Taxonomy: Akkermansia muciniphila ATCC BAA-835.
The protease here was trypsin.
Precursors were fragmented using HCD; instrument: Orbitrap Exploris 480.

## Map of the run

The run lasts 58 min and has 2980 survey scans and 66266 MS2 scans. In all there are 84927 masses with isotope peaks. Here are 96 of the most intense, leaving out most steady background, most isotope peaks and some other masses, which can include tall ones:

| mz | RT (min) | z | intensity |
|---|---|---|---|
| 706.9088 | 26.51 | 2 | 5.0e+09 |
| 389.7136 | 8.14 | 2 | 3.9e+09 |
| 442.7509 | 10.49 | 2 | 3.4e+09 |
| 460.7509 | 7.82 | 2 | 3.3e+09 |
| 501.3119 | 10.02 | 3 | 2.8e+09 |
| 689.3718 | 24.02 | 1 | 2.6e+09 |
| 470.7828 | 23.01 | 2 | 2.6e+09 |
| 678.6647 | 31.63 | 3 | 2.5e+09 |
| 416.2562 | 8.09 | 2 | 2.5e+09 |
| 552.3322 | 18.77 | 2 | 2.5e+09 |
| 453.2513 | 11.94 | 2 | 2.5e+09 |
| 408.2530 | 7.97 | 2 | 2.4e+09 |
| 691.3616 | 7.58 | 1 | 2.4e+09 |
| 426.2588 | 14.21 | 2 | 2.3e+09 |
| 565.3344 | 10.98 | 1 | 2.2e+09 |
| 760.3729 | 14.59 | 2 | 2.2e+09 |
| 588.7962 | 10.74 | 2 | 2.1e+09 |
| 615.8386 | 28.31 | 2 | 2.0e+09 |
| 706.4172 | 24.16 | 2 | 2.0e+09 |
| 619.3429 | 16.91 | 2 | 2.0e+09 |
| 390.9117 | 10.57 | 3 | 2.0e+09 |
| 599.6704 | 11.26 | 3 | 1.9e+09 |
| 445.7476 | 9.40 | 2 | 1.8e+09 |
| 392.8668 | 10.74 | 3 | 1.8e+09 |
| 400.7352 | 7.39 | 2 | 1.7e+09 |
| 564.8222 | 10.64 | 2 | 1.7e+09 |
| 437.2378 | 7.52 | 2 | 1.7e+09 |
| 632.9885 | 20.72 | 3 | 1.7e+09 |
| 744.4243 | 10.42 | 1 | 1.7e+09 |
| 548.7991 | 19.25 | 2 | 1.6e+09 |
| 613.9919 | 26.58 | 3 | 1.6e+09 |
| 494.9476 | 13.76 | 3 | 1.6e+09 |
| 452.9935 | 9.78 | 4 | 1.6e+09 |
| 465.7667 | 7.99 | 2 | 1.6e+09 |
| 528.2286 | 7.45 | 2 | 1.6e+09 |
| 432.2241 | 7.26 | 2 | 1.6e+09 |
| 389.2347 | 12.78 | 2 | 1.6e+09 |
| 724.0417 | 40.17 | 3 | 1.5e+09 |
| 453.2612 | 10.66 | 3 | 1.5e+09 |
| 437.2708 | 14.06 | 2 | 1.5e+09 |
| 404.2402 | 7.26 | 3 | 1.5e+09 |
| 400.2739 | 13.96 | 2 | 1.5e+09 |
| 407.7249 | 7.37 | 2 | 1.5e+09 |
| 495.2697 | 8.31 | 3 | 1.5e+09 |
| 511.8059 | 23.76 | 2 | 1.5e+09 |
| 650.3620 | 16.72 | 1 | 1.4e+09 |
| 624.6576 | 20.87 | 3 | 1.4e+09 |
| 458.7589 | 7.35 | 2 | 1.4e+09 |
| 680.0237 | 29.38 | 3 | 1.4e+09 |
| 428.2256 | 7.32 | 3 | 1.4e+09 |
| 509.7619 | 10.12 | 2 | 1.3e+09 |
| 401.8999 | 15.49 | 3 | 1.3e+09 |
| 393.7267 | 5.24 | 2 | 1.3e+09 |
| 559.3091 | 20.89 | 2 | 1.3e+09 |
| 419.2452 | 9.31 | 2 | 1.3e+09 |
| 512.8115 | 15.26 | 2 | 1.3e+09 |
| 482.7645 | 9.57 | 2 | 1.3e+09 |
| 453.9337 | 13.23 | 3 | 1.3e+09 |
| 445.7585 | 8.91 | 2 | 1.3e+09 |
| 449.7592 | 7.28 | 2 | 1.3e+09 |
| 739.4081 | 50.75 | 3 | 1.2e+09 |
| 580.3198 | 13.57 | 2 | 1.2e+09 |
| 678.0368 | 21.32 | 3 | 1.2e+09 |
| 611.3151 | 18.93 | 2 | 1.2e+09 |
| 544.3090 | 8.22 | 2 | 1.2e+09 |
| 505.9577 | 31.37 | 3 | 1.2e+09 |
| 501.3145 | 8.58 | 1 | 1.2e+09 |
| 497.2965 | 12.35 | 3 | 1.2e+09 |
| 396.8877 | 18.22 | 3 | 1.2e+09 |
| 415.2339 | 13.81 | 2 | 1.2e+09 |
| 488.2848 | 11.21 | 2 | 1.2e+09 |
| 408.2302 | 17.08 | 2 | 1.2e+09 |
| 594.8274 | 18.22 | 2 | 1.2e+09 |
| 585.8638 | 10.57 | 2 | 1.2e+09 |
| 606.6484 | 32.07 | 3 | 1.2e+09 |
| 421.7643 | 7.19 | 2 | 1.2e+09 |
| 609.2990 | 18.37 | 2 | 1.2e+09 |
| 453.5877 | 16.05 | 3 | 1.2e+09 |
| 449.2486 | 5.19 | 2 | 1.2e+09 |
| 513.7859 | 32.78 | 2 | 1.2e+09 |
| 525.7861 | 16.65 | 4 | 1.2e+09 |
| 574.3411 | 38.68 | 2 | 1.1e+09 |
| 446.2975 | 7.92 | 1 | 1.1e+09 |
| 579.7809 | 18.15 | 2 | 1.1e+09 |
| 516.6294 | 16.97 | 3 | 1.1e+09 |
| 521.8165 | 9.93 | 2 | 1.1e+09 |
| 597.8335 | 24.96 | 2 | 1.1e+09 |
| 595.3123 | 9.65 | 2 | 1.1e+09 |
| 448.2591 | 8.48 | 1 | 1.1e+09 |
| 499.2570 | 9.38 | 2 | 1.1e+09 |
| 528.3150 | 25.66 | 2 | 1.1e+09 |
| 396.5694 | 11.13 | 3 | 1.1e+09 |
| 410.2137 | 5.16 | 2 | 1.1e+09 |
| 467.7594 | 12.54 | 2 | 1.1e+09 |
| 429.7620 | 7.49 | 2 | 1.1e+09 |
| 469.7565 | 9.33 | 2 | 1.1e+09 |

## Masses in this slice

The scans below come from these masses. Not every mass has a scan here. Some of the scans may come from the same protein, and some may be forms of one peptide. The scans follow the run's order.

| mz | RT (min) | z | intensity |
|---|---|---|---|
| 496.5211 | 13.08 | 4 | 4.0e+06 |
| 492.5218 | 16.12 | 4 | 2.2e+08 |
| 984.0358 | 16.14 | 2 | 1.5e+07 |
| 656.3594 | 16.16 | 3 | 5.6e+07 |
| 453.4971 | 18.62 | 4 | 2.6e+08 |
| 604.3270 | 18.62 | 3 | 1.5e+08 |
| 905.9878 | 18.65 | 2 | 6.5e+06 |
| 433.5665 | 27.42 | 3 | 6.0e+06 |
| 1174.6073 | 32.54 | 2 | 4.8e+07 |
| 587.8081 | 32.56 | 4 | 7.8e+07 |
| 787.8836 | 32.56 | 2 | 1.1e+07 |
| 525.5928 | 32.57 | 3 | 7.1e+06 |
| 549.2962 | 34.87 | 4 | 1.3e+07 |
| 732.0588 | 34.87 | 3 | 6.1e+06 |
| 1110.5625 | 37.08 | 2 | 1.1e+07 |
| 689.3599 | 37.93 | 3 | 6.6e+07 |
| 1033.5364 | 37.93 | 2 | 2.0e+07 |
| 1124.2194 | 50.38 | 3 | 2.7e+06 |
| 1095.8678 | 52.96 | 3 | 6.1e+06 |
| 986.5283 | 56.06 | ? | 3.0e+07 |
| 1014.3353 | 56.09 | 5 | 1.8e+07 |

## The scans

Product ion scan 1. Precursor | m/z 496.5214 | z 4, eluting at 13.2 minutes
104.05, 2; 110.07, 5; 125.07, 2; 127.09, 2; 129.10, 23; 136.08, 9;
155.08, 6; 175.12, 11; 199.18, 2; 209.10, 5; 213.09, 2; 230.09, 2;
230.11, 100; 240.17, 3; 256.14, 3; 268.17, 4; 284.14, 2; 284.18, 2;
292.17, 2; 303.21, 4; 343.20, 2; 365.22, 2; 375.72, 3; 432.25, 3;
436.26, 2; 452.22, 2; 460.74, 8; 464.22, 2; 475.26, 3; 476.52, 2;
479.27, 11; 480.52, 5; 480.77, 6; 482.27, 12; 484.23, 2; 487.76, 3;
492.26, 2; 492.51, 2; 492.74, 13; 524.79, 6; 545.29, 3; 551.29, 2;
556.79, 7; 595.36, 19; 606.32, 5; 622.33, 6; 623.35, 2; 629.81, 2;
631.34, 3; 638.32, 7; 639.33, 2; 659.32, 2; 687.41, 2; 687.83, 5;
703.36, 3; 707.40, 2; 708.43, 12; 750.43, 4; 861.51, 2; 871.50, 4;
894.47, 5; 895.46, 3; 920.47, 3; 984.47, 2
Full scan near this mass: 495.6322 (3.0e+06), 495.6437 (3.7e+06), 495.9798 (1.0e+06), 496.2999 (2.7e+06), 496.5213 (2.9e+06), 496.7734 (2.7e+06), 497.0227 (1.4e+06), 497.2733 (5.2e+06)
Top hit: LRPDLIYKGPM(ox)NHEKR [99%]
Source protein: Beta-hexosaminidase Amuc_2136 (Amuc_2136, B2UPR7)
Labelled peaks: 175.12 is y1; 303.21 is y2; 464.22 is y7(2+); 984.47 is y8; 492.74 is y8(2+); 556.79 is y9(2+); 638.32 is y10(2+); 482.27 is b4; 595.36 is b5; 871.50 is b7; 920.47 is y8-CH4SO; 460.74 is y8-CH4SO(2+); 484.23 is y8-NH3(2+); 524.79 is y9-CH4SO(2+); 606.32 is y10-CH4SO(2+); 127.09 is b2-NH3(2+); 480.52 is parent-CH4SO(4+); 492.26 is parent-NH3(4+); 104.05 is immonium M; 110.07 is immonium H; 136.08 is immonium Y; 480.77 is parent-CH4SO(4+) M+1; 492.51 is parent-NH3(4+) M+1

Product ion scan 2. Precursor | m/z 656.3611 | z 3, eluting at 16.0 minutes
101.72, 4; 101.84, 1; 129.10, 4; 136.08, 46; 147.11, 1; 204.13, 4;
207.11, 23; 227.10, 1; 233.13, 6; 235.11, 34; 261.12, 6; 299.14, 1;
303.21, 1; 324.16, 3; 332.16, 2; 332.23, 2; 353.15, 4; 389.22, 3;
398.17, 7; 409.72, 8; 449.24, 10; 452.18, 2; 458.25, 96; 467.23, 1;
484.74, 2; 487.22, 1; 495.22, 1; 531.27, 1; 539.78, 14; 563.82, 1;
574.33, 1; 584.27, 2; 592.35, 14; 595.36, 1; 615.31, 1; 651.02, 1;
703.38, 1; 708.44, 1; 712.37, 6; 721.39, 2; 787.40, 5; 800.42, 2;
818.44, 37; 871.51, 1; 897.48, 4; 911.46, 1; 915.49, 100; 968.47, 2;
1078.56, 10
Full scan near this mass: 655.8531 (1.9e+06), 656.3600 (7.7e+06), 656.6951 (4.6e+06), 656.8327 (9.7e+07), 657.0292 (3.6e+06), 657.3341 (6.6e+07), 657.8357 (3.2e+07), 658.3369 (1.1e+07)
Compared with scan 1, this peptide measures about 16.00 Da lighter. The peaks in common include scan 1's b5, b7 and y2. Shifted by that mass, divided by the ion's charge: that scan's y8 to 968.47, y8(2+) to 484.74.
Top hit: LRPDLIYKGPMNHEKR [90%]
Source protein: Beta-hexosaminidase Amuc_2136 (Amuc_2136, B2UPR7)
Labelled peaks: 303.21 is y2; 968.47 is y8; 484.74 is y8(2+); 595.36 is b5; 708.44 is b6; 871.51 is b7; 1078.56 is y9-H2O; 539.78 is y9-H2O(2+); 233.13 is b4-NH3(2+); 136.08 is immonium Y
Probable co-eluting peptide: AYYPPEPYKGK, charge 2, m/z 656.83; its peaks: 147.11 is y1; 204.13 is y2; 235.11 is b2; 332.23 is y3; 398.17 is b3; 495.22 is b4; 592.35 is y5; 818.44 is y7; 915.49 is y8

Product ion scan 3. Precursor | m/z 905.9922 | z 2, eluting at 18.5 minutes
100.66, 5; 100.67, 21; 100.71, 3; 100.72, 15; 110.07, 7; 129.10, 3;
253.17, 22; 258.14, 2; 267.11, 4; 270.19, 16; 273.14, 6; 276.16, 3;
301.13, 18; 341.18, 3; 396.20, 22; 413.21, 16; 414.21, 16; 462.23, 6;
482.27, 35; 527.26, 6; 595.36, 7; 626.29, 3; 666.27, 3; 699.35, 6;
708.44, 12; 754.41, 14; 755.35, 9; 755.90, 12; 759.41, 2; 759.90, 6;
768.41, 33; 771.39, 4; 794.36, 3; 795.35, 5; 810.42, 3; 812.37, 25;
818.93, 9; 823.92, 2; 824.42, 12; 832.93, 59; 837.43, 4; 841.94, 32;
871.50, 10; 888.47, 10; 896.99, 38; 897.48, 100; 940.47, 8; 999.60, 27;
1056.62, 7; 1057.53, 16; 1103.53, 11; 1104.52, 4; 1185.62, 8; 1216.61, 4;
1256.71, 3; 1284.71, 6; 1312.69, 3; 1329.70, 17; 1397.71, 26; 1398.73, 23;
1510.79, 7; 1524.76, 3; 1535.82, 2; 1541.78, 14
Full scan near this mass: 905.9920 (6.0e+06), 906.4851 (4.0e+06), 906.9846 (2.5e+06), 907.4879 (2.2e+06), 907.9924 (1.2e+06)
Compared with scan 2, this peptide measures about 156.09 Da lighter. The peaks in common include scan 2's b5, b6 and b7. Moved by the same mass: scan 2's y8 to 812.37 (y7 here).
Top hit: LRPDLIYKGPMNHEK [90%]
Source protein: Beta-hexosaminidase Amuc_2136 (Amuc_2136, B2UPR7)
Labelled peaks: 276.16 is y2; 413.21 is y3; 527.26 is y4; 755.35 is y6; 812.37 is y7; 940.47 is y8; 1103.53 is y9; 1216.61 is y10; 1329.70 is y11; 1541.78 is y13; 771.39 is y13(2+); 270.19 is b2; 482.27 is b4; 595.36 is b5; 708.44 is b6; 871.50 is b7; 999.60 is b8; 1056.62 is b9; 1284.71 is b11; 1535.82 is b13; 768.41 is b13(2+); 832.93 is b14(2+); 129.10 is y1-H2O; 258.14 is y2-H2O; 794.36 is y7-H2O; 795.35 is y7-NH3; 1524.76 is y13-NH3; 253.17 is b2-NH3; 759.41 is b13-H2O(2+); 759.90 is b13-NH3(2+); 823.92 is b14-H2O(2+); 824.42 is b14-NH3(2+); 1256.71 is a11; 896.99 is parent-H2O(2+); 897.48 is parent-NH3(2+); 267.11 is internal-HE; 414.21 is internal-KGPM; 110.07 is immonium H

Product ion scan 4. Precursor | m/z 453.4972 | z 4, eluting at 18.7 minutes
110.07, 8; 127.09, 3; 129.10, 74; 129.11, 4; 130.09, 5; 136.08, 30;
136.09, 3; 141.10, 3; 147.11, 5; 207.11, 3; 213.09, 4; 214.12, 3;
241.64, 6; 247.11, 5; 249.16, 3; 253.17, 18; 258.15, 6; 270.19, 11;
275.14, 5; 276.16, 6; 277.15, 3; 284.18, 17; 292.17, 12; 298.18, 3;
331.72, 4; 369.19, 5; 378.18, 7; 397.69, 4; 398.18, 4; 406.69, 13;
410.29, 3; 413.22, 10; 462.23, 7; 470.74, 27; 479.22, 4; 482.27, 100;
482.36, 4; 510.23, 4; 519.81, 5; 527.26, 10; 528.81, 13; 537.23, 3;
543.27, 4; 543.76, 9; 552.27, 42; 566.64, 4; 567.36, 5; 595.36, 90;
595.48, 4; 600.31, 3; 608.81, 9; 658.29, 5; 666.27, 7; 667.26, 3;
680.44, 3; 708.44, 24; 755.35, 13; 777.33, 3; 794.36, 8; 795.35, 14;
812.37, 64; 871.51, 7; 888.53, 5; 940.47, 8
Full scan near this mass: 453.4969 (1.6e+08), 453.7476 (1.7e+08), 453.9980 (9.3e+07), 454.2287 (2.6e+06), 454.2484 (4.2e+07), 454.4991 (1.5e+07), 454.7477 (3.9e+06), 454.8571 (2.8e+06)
The same neutral mass as scan 3, in a different charge state and at about the same time. Recurring here: that scan's b6, b7, y2, y3, y4, y6, y7 and y8.
Top hit: LRPDLIYKGPMNHEK [99%]
Source protein: Beta-hexosaminidase Amuc_2136 (Amuc_2136, B2UPR7)
Labelled peaks: 147.11 is y1; 276.16 is y2; 413.22 is y3; 207.11 is y3(2+); 527.26 is y4; 658.29 is y5; 755.35 is y6; 378.18 is y6(2+); 812.37 is y7; 406.69 is y7(2+); 940.47 is y8; 470.74 is y8(2+); 552.27 is y9(2+); 608.81 is y10(2+); 566.64 is y14(3+); 270.19 is b2; 482.27 is b4; 241.64 is b4(2+); 595.36 is b5; 298.18 is b5(2+); 708.44 is b6; 871.51 is b7; 528.81 is b9(2+); 129.10 is y1-H2O; 130.09 is y1-NH3; 258.15 is y2-H2O; 510.23 is y4-NH3; 794.36 is y7-H2O; 795.35 is y7-NH3; 397.69 is y7-H2O(2+); 398.18 is y7-NH3(2+); 462.23 is y8-NH3(2+); 543.27 is y9-H2O(2+); 543.76 is y9-NH3(2+); 253.17 is b2-NH3; 127.09 is b2-NH3(2+); 519.81 is b9-H2O(2+); 567.36 is a5; 213.09 is internal-PD; 249.16 is internal-IY-CO; 277.15 is internal-IY; 292.17 is internal-YK; 369.19 is internal-RPD; 110.07 is immonium H; 129.11 is immonium R; 136.08 is immonium Y

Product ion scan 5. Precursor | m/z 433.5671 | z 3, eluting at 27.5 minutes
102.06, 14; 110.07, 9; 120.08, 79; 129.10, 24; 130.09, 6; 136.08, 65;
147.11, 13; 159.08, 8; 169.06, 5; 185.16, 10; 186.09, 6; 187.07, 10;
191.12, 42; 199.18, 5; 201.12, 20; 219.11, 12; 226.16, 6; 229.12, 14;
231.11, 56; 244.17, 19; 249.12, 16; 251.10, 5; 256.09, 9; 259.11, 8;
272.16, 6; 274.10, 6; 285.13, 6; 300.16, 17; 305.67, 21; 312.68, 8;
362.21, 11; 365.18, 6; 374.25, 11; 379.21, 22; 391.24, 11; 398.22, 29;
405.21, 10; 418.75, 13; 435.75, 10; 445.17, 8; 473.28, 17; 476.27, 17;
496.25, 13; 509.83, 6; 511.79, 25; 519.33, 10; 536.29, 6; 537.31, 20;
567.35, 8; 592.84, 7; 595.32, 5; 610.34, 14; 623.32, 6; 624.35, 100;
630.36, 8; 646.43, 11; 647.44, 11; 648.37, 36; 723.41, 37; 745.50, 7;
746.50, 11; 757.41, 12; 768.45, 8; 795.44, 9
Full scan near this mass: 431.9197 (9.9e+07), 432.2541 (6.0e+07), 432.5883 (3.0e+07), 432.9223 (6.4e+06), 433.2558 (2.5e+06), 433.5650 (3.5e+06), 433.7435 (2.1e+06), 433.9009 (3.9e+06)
Top hit: EFADLVSYARK [90%]
Source protein: Beta-hexosaminidase Amuc_2136 (Amuc_2136, B2UPR7)
Labelled peaks: 147.11 is y1; 374.25 is y3; 537.31 is y4; 624.35 is y5; 312.68 is y5(2+); 723.41 is y6; 362.21 is y6(2+); 418.75 is y7(2+); 476.27 is y8(2+); 511.79 is y9(2+); 129.10 is y1-H2O; 130.09 is y1-NH3; 259.11 is b2-H2O; 445.17 is b4-H2O; 102.06 is a1; 249.12 is a2; 159.08 is internal-AD-CO; 187.07 is internal-AD; 191.12 is internal-FA-CO; 201.12 is internal-DL-CO; 219.11 is internal-FA; 229.12 is internal-DL; 251.10 is internal-SY; 300.16 is internal-ADL; 120.08 is immonium F; 136.08 is immonium Y

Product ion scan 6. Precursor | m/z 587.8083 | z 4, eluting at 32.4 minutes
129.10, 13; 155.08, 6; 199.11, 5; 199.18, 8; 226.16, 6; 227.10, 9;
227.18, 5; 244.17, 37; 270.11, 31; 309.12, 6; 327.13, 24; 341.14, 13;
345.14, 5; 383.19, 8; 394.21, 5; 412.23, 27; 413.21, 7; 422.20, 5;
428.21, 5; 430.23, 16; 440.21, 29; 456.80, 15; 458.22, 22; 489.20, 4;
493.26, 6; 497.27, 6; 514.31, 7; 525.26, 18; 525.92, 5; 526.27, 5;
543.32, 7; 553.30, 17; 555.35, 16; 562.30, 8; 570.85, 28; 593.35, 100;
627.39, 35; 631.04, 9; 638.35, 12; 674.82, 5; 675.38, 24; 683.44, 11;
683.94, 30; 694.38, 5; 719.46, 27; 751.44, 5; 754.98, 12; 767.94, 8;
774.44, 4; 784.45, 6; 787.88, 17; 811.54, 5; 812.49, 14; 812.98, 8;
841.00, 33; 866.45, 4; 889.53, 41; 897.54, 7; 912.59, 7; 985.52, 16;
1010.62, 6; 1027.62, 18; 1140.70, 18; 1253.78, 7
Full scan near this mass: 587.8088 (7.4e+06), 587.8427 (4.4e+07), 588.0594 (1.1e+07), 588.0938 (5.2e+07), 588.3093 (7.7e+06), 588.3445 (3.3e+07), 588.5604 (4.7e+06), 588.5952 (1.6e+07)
Top hit: KYGVNIVPEFDTPGHALSFTR [90%]
Source protein: Beta-hexosaminidase Amuc_2136 (Amuc_2136, B2UPR7)
Labelled peaks: 694.38 is y6; 985.52 is y9; 493.26 is y9(2+); 787.88 is y14(2+); 562.30 is b5; 675.38 is b6; 774.44 is b7
Probable co-eluting peptide: EGTGILPGDAALIIDTKKPTLPK, charge 4, m/z 587.84; its peaks: 244.17 is y2; 458.22 is b5; 555.35 is y5; 683.44 is y6; 811.54 is y7; 912.59 is y8; 1027.62 is y9; 1140.70 is y10; 1253.78 is y11

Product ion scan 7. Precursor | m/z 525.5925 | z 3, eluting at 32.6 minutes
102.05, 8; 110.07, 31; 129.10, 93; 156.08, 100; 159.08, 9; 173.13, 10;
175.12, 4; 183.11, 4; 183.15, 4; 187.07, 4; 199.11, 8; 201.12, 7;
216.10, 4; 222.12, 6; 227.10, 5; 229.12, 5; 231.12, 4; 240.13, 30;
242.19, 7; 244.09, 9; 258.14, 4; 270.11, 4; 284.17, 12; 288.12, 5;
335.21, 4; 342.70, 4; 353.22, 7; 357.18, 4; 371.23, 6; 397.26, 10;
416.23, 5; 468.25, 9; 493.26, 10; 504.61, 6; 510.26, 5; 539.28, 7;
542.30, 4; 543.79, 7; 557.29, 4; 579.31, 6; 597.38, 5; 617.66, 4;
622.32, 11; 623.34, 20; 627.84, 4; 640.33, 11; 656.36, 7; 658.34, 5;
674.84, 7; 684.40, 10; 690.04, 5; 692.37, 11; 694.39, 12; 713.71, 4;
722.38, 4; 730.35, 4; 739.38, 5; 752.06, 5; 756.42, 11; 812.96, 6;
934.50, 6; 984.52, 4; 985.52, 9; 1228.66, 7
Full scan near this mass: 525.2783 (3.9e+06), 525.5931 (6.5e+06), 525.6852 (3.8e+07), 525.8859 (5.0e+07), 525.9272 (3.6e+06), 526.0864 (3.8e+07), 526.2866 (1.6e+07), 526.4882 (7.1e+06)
Relative to scan 6, this peptide measures about 773.45 Da lighter. The two peak together, so the shorter may have broken off the longer in the ion source. Shared peaks include that scan's y6, y9 and y9(2+).
Top hit: PEFDTPGHALSFTR [99%]
Source protein: Beta-hexosaminidase Amuc_2136 (Amuc_2136, B2UPR7)
Labelled peaks: 175.12 is y1; 510.26 is y4; 623.34 is y5; 694.39 is y6; 416.23 is y7(2+); 985.52 is y9; 493.26 is y9(2+); 543.79 is y10(2+); 674.84 is y12(2+); 227.10 is b2; 730.35 is y13-H2O(2+); 199.11 is a2; 102.05 is immonium E; 110.07 is immonium H

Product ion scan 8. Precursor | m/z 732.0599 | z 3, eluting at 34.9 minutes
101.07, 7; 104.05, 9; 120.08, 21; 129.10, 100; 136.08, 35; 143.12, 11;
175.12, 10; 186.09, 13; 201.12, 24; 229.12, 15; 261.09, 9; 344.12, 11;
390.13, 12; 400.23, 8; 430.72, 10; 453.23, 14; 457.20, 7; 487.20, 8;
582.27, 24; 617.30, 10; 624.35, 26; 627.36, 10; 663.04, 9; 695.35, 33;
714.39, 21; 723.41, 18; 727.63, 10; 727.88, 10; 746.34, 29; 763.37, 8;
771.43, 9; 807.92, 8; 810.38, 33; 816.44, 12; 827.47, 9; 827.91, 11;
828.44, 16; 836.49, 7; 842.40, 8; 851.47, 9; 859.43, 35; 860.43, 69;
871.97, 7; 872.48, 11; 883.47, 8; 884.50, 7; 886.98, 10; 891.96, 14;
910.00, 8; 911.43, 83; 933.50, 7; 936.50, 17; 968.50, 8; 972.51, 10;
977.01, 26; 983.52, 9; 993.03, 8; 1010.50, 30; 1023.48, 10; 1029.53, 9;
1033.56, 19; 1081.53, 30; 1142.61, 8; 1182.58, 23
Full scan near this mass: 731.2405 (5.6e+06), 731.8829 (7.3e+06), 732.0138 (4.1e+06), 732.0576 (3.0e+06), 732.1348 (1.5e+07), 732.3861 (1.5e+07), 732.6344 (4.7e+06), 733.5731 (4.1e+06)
Top hit: DLFYTKKEFADLVSYARK [90%]
Source protein: Beta-hexosaminidase Amuc_2136 (Amuc_2136, B2UPR7)
Labelled peaks: 624.35 is y5; 723.41 is y6; 836.49 is y7; 910.00 is y15(2+); 983.52 is y16(2+); 229.12 is b2; 129.10 is y1-H2O; 933.50 is y8-H2O; 201.12 is a2; 120.08 is immonium F; 136.08 is immonium Y
Probable co-eluting peptide: KMEEVEIIGIKDTQKTAVTDIEMFR, charge 4, m/z 731.88; its peaks: 175.12 is y1; 453.23 is y3; 582.27 is y4; 617.30 is b5; 695.35 is y5; 746.34 is b6; 810.38 is y6; 859.43 is b7; 911.43 is y7; 1010.50 is y8; 1029.53 is b9; 1081.53 is y9; 1142.61 is b10; 1182.58 is y10

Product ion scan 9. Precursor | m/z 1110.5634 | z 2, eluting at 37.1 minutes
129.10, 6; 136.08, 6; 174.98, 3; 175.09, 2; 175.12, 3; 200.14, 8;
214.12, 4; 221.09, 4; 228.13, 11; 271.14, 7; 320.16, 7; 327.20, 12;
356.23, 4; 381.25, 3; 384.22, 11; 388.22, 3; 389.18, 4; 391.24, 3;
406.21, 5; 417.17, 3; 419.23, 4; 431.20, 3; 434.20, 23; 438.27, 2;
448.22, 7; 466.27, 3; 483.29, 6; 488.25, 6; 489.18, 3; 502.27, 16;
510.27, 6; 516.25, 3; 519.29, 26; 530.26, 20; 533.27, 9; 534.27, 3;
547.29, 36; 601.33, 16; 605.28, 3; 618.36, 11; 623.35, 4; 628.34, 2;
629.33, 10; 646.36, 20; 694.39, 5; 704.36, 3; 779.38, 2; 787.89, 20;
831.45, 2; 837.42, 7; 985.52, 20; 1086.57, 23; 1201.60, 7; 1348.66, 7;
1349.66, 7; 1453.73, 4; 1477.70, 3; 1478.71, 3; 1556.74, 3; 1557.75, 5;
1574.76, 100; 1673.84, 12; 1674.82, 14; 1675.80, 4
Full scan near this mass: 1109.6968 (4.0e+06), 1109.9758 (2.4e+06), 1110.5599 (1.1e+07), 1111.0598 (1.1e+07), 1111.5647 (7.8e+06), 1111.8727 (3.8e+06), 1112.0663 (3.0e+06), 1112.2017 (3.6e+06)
Relative to scan 6, this peptide measures about 128.09 Da lighter. Shared peaks include that scan's y6, y9 and y14(2+). Shifted by that mass: that scan's b5 to 434.20 (b4 here), b6 to 547.29 (b5 here), b7 to 646.36 (b6 here).
Top hit: YGVNIVPEFDTPGHALSFTR [99%]
Source protein: Beta-hexosaminidase Amuc_2136 (Amuc_2136, B2UPR7)
Labelled peaks: 175.12 is y1; 510.27 is y4; 623.35 is y5; 694.39 is y6; 831.45 is y7; 985.52 is y9; 1086.57 is y10; 1201.60 is y11; 1348.66 is y12; 1477.70 is y13; 1574.76 is y14; 787.89 is y14(2+); 1673.84 is y15; 837.42 is y15(2+); 221.09 is b2; 320.16 is b3; 434.20 is b4; 547.29 is b5; 646.36 is b6; 406.21 is y3-NH3; 1556.74 is y14-H2O; 1557.75 is y14-NH3; 779.38 is y14-NH3(2+); 417.17 is b4-NH3; 530.26 is b5-NH3; 628.34 is b6-H2O; 629.33 is b6-NH3; 519.29 is a5; 618.36 is a6; 200.14 is internal-NI-CO; 214.12 is internal-VN; 228.13 is internal-NI; 271.14 is internal-GVN; 327.20 is internal-VNI; 384.22 is internal-GVNI; 419.23 is internal-ALSF; 136.08 is immonium Y; 1349.66 is y12 M+1; 1478.71 is y13 M+1

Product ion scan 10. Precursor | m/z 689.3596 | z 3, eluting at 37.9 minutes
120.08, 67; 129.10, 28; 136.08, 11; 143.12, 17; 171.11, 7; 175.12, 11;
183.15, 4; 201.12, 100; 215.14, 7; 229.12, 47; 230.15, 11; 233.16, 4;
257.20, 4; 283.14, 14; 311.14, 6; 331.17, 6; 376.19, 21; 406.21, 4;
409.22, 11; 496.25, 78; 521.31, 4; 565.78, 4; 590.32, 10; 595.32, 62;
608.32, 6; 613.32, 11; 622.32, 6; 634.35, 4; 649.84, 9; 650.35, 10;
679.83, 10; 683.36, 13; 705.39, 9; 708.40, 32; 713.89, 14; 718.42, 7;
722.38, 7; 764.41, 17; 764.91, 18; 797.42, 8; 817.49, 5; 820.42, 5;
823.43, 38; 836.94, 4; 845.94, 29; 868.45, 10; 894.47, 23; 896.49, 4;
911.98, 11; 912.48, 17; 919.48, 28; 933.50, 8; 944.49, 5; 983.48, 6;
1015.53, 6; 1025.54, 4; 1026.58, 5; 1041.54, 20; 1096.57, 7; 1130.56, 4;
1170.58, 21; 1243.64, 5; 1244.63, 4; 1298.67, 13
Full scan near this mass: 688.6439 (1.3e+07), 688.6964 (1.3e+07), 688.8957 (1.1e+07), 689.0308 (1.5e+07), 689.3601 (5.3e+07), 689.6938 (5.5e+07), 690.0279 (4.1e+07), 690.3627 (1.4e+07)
Compared with scan 8, this peptide measures about 128.10 Da lighter. The peaks in common include that scan's b2. Shifted by that mass, divided by the ion's charge: that scan's y5 to 496.25 (y4 here), y6 to 595.32 (y5 here), y7 to 708.40 (y6 here), y15(2+) to 845.94 (y14(2+) here), y16(2+) to 919.48 (y15(2+) here).
Top hit: DLFYTKKEFADLVSYAR [99%]
Source protein: Beta-hexosaminidase Amuc_2136 (Amuc_2136, B2UPR7)
Labelled peaks: 175.12 is y1; 409.22 is y3; 496.25 is y4; 595.32 is y5; 708.40 is y6; 823.43 is y7; 894.47 is y8; 1041.54 is y9; 1170.58 is y10; 1298.67 is y11; 649.84 is y11(2+); 713.89 is y12(2+); 764.41 is y13(2+); 845.94 is y14(2+); 919.48 is y15(2+); 229.12 is b2; 376.19 is b3; 896.49 is b7; 1025.54 is b8; 1243.64 is b10; 622.32 is b10(2+); 679.83 is b11(2+); 836.94 is y14-H2O(2+); 613.32 is b10-H2O(2+); 820.42 is b14-H2O(2+); 201.12 is a2; 683.36 is parent-H2O(3+); 230.15 is internal-TK; 257.20 is internal-KK; 283.14 is internal-FY-CO; 311.14 is internal-FY; 521.31 is internal-YTKK; 120.08 is immonium F; 136.08 is immonium Y; 650.35 is y11(2+) M+1; 764.91 is y13(2+) M+1
Probable co-eluting peptide: GIPTMILVDKDGKPIQSSQNMEQLVKAIGSSR, charge 5, m/z 688.97; its peaks: 171.11 is b2; 406.21 is y4; 590.32 is y6; 718.42 is y7; 817.49 is y8

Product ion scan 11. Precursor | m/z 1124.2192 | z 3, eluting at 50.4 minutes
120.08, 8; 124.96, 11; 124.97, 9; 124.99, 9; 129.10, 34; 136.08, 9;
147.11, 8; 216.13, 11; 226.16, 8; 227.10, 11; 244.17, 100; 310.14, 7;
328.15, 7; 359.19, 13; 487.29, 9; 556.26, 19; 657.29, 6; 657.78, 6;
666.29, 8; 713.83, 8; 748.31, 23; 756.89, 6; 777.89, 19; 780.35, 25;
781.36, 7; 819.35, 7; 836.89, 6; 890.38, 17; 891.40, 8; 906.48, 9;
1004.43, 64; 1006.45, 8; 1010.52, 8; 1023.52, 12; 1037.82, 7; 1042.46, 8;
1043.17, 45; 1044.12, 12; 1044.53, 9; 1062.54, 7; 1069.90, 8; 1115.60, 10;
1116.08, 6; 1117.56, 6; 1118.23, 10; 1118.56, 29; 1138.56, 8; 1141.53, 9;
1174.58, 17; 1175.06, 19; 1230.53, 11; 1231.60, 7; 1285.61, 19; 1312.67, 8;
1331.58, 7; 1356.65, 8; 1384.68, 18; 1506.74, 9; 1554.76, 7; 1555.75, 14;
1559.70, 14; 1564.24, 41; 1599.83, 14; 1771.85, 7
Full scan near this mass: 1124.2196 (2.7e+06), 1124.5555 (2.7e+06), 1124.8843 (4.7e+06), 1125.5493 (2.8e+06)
Top hit: RCEMLDAANPETIDLVSKVFDEYMLKDPK [99%]
Source protein: Beta-hexosaminidase Amuc_2136 (Amuc_2136, B2UPR7)
Labelled peaks: 147.11 is y1; 244.17 is y2; 359.19 is y3; 487.29 is y4; 1023.52 is y8; 1138.56 is y9; 1285.61 is y10; 1384.68 is y11; 756.89 is y12(2+); 1599.83 is y13; 906.48 is y15(2+); 748.31 is b6; 819.35 is b7; 890.38 is b8; 1004.43 is b9; 1230.53 is b11; 1331.58 is b12; 666.29 is b12(2+); 1559.70 is b14; 780.35 is b14(2+); 836.89 is b15(2+); 1771.85 is b16; 1174.58 is b21(2+); 1506.74 is b26(2+); 1564.24 is b27(2+); 129.10 is y1-H2O; 226.16 is y2-H2O; 1062.54 is y18-NH3(2+); 657.29 is b12-H2O(2+); 657.78 is b12-NH3(2+); 713.83 is b13-H2O(2+); 1555.75 is b27-NH3(2+); 1118.23 is parent-H2O(3+); 1118.56 is parent-NH3(3+); 216.13 is internal-SK; 227.10 is internal-PE; 310.14 is internal-PET-H2O; 328.15 is internal-PET; 556.26 is internal-PETID; 120.08 is immonium F; 136.08 is immonium Y

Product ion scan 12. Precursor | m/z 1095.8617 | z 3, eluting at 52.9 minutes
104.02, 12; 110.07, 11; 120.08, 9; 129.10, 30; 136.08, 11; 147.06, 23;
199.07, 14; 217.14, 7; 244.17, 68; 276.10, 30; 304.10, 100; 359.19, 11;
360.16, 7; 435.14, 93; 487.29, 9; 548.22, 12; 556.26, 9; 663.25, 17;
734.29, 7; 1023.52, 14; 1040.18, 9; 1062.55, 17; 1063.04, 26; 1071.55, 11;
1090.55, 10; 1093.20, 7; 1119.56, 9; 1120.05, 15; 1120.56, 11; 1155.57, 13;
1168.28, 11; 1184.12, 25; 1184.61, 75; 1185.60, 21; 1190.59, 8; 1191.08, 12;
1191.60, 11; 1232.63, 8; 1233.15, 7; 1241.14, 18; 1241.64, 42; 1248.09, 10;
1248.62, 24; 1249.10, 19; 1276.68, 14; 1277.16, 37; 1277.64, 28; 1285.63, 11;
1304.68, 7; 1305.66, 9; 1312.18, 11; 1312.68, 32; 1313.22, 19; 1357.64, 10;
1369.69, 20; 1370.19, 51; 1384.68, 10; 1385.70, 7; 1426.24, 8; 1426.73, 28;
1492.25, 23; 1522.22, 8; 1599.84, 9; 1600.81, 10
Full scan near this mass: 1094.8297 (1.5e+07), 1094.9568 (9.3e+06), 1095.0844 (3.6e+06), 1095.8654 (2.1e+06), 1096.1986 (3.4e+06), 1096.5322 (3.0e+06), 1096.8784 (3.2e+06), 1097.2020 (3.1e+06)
Compared with scan 11, this peptide measures about 85.07 Da lighter. The peaks in common include that scan's y2, y3, y4, y8, y10, y11 and y13. Moved by the same mass: scan 11's b6 to 663.25 (b5 here), b7 to 734.29 (b6 here).
Top hit: C(pam)EMLDAANPETIDLVSKVFDEYMLKDPK [70%]
Source protein: Beta-hexosaminidase Amuc_2136 (Amuc_2136, B2UPR7), if the peptide is right
Labelled peaks: 244.17 is y2; 359.19 is y3; 487.29 is y4; 1023.52 is y8; 1285.63 is y10; 1384.68 is y11; 1599.84 is y13; 1184.12 is y20(2+); 1241.14 is y21(2+); 1276.68 is y22(2+); 1312.18 is y23(2+); 1369.69 is y24(2+); 1426.24 is y25(2+); 304.10 is b2; 435.14 is b3; 548.22 is b4; 663.25 is b5; 734.29 is b6; 129.10 is y1-H2O; 1062.55 is y18-NH3(2+); 1232.63 is y21-NH3(2+); 147.06 is a1; 276.10 is a2; 360.16 is internal-MLD; 120.08 is immonium F; 136.08 is immonium Y; 1241.64 is y21(2+) M+1; 1312.68 is y23(2+) M+1; 1370.19 is y24(2+) M+1

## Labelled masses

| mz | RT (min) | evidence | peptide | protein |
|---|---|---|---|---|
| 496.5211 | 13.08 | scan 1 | LRPDLIYKGPM(ox)NHEKR | Amuc_2136 |
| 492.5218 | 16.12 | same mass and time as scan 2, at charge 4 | LRPDLIYKGPMNHEKR | Amuc_2136 |
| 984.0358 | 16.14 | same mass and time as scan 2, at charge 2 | LRPDLIYKGPMNHEKR | Amuc_2136 |
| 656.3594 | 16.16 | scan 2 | LRPDLIYKGPMNHEKR | Amuc_2136 |
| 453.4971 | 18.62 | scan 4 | LRPDLIYKGPMNHEK | Amuc_2136 |
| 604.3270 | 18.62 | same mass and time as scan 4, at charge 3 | LRPDLIYKGPMNHEK | Amuc_2136 |
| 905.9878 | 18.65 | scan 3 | LRPDLIYKGPMNHEK | Amuc_2136 |
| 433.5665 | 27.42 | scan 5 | EFADLVSYARK | Amuc_2136 |
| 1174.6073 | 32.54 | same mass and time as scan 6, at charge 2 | KYGVNIVPEFDTPGHALSFTR | Amuc_2136 |
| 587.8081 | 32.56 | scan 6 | KYGVNIVPEFDTPGHALSFTR | Amuc_2136 |
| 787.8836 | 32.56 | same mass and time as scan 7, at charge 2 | PEFDTPGHALSFTR | Amuc_2136 |
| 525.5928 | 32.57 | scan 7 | PEFDTPGHALSFTR | Amuc_2136 |
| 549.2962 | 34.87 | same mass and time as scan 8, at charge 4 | DLFYTKKEFADLVSYARK | Amuc_2136 |
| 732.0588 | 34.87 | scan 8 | DLFYTKKEFADLVSYARK | Amuc_2136 |
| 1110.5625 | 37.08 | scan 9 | YGVNIVPEFDTPGHALSFTR | Amuc_2136 |
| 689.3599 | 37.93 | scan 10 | DLFYTKKEFADLVSYAR | Amuc_2136 |
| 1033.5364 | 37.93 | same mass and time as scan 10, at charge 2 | DLFYTKKEFADLVSYAR | Amuc_2136 |
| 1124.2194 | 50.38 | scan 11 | RCEMLDAANPETIDLVSKVFDEYMLKDPK | Amuc_2136 |
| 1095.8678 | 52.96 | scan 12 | C(pam)EMLDAANPETIDLVSKVFDEYMLKDPK (uncertain) | Amuc_2136, if the peptide is right |
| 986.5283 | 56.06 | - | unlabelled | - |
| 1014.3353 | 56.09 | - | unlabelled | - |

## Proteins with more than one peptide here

- Scans 1, 2, 3, 4, 5, 6, 7, 8, 9, 10 and 11: 9 peptides of Beta-hexosaminidase Amuc_2136 (Amuc_2136, B2UPR7). These scans cover residues 313-395 of its 756 residues. Scan 12 may belong here too.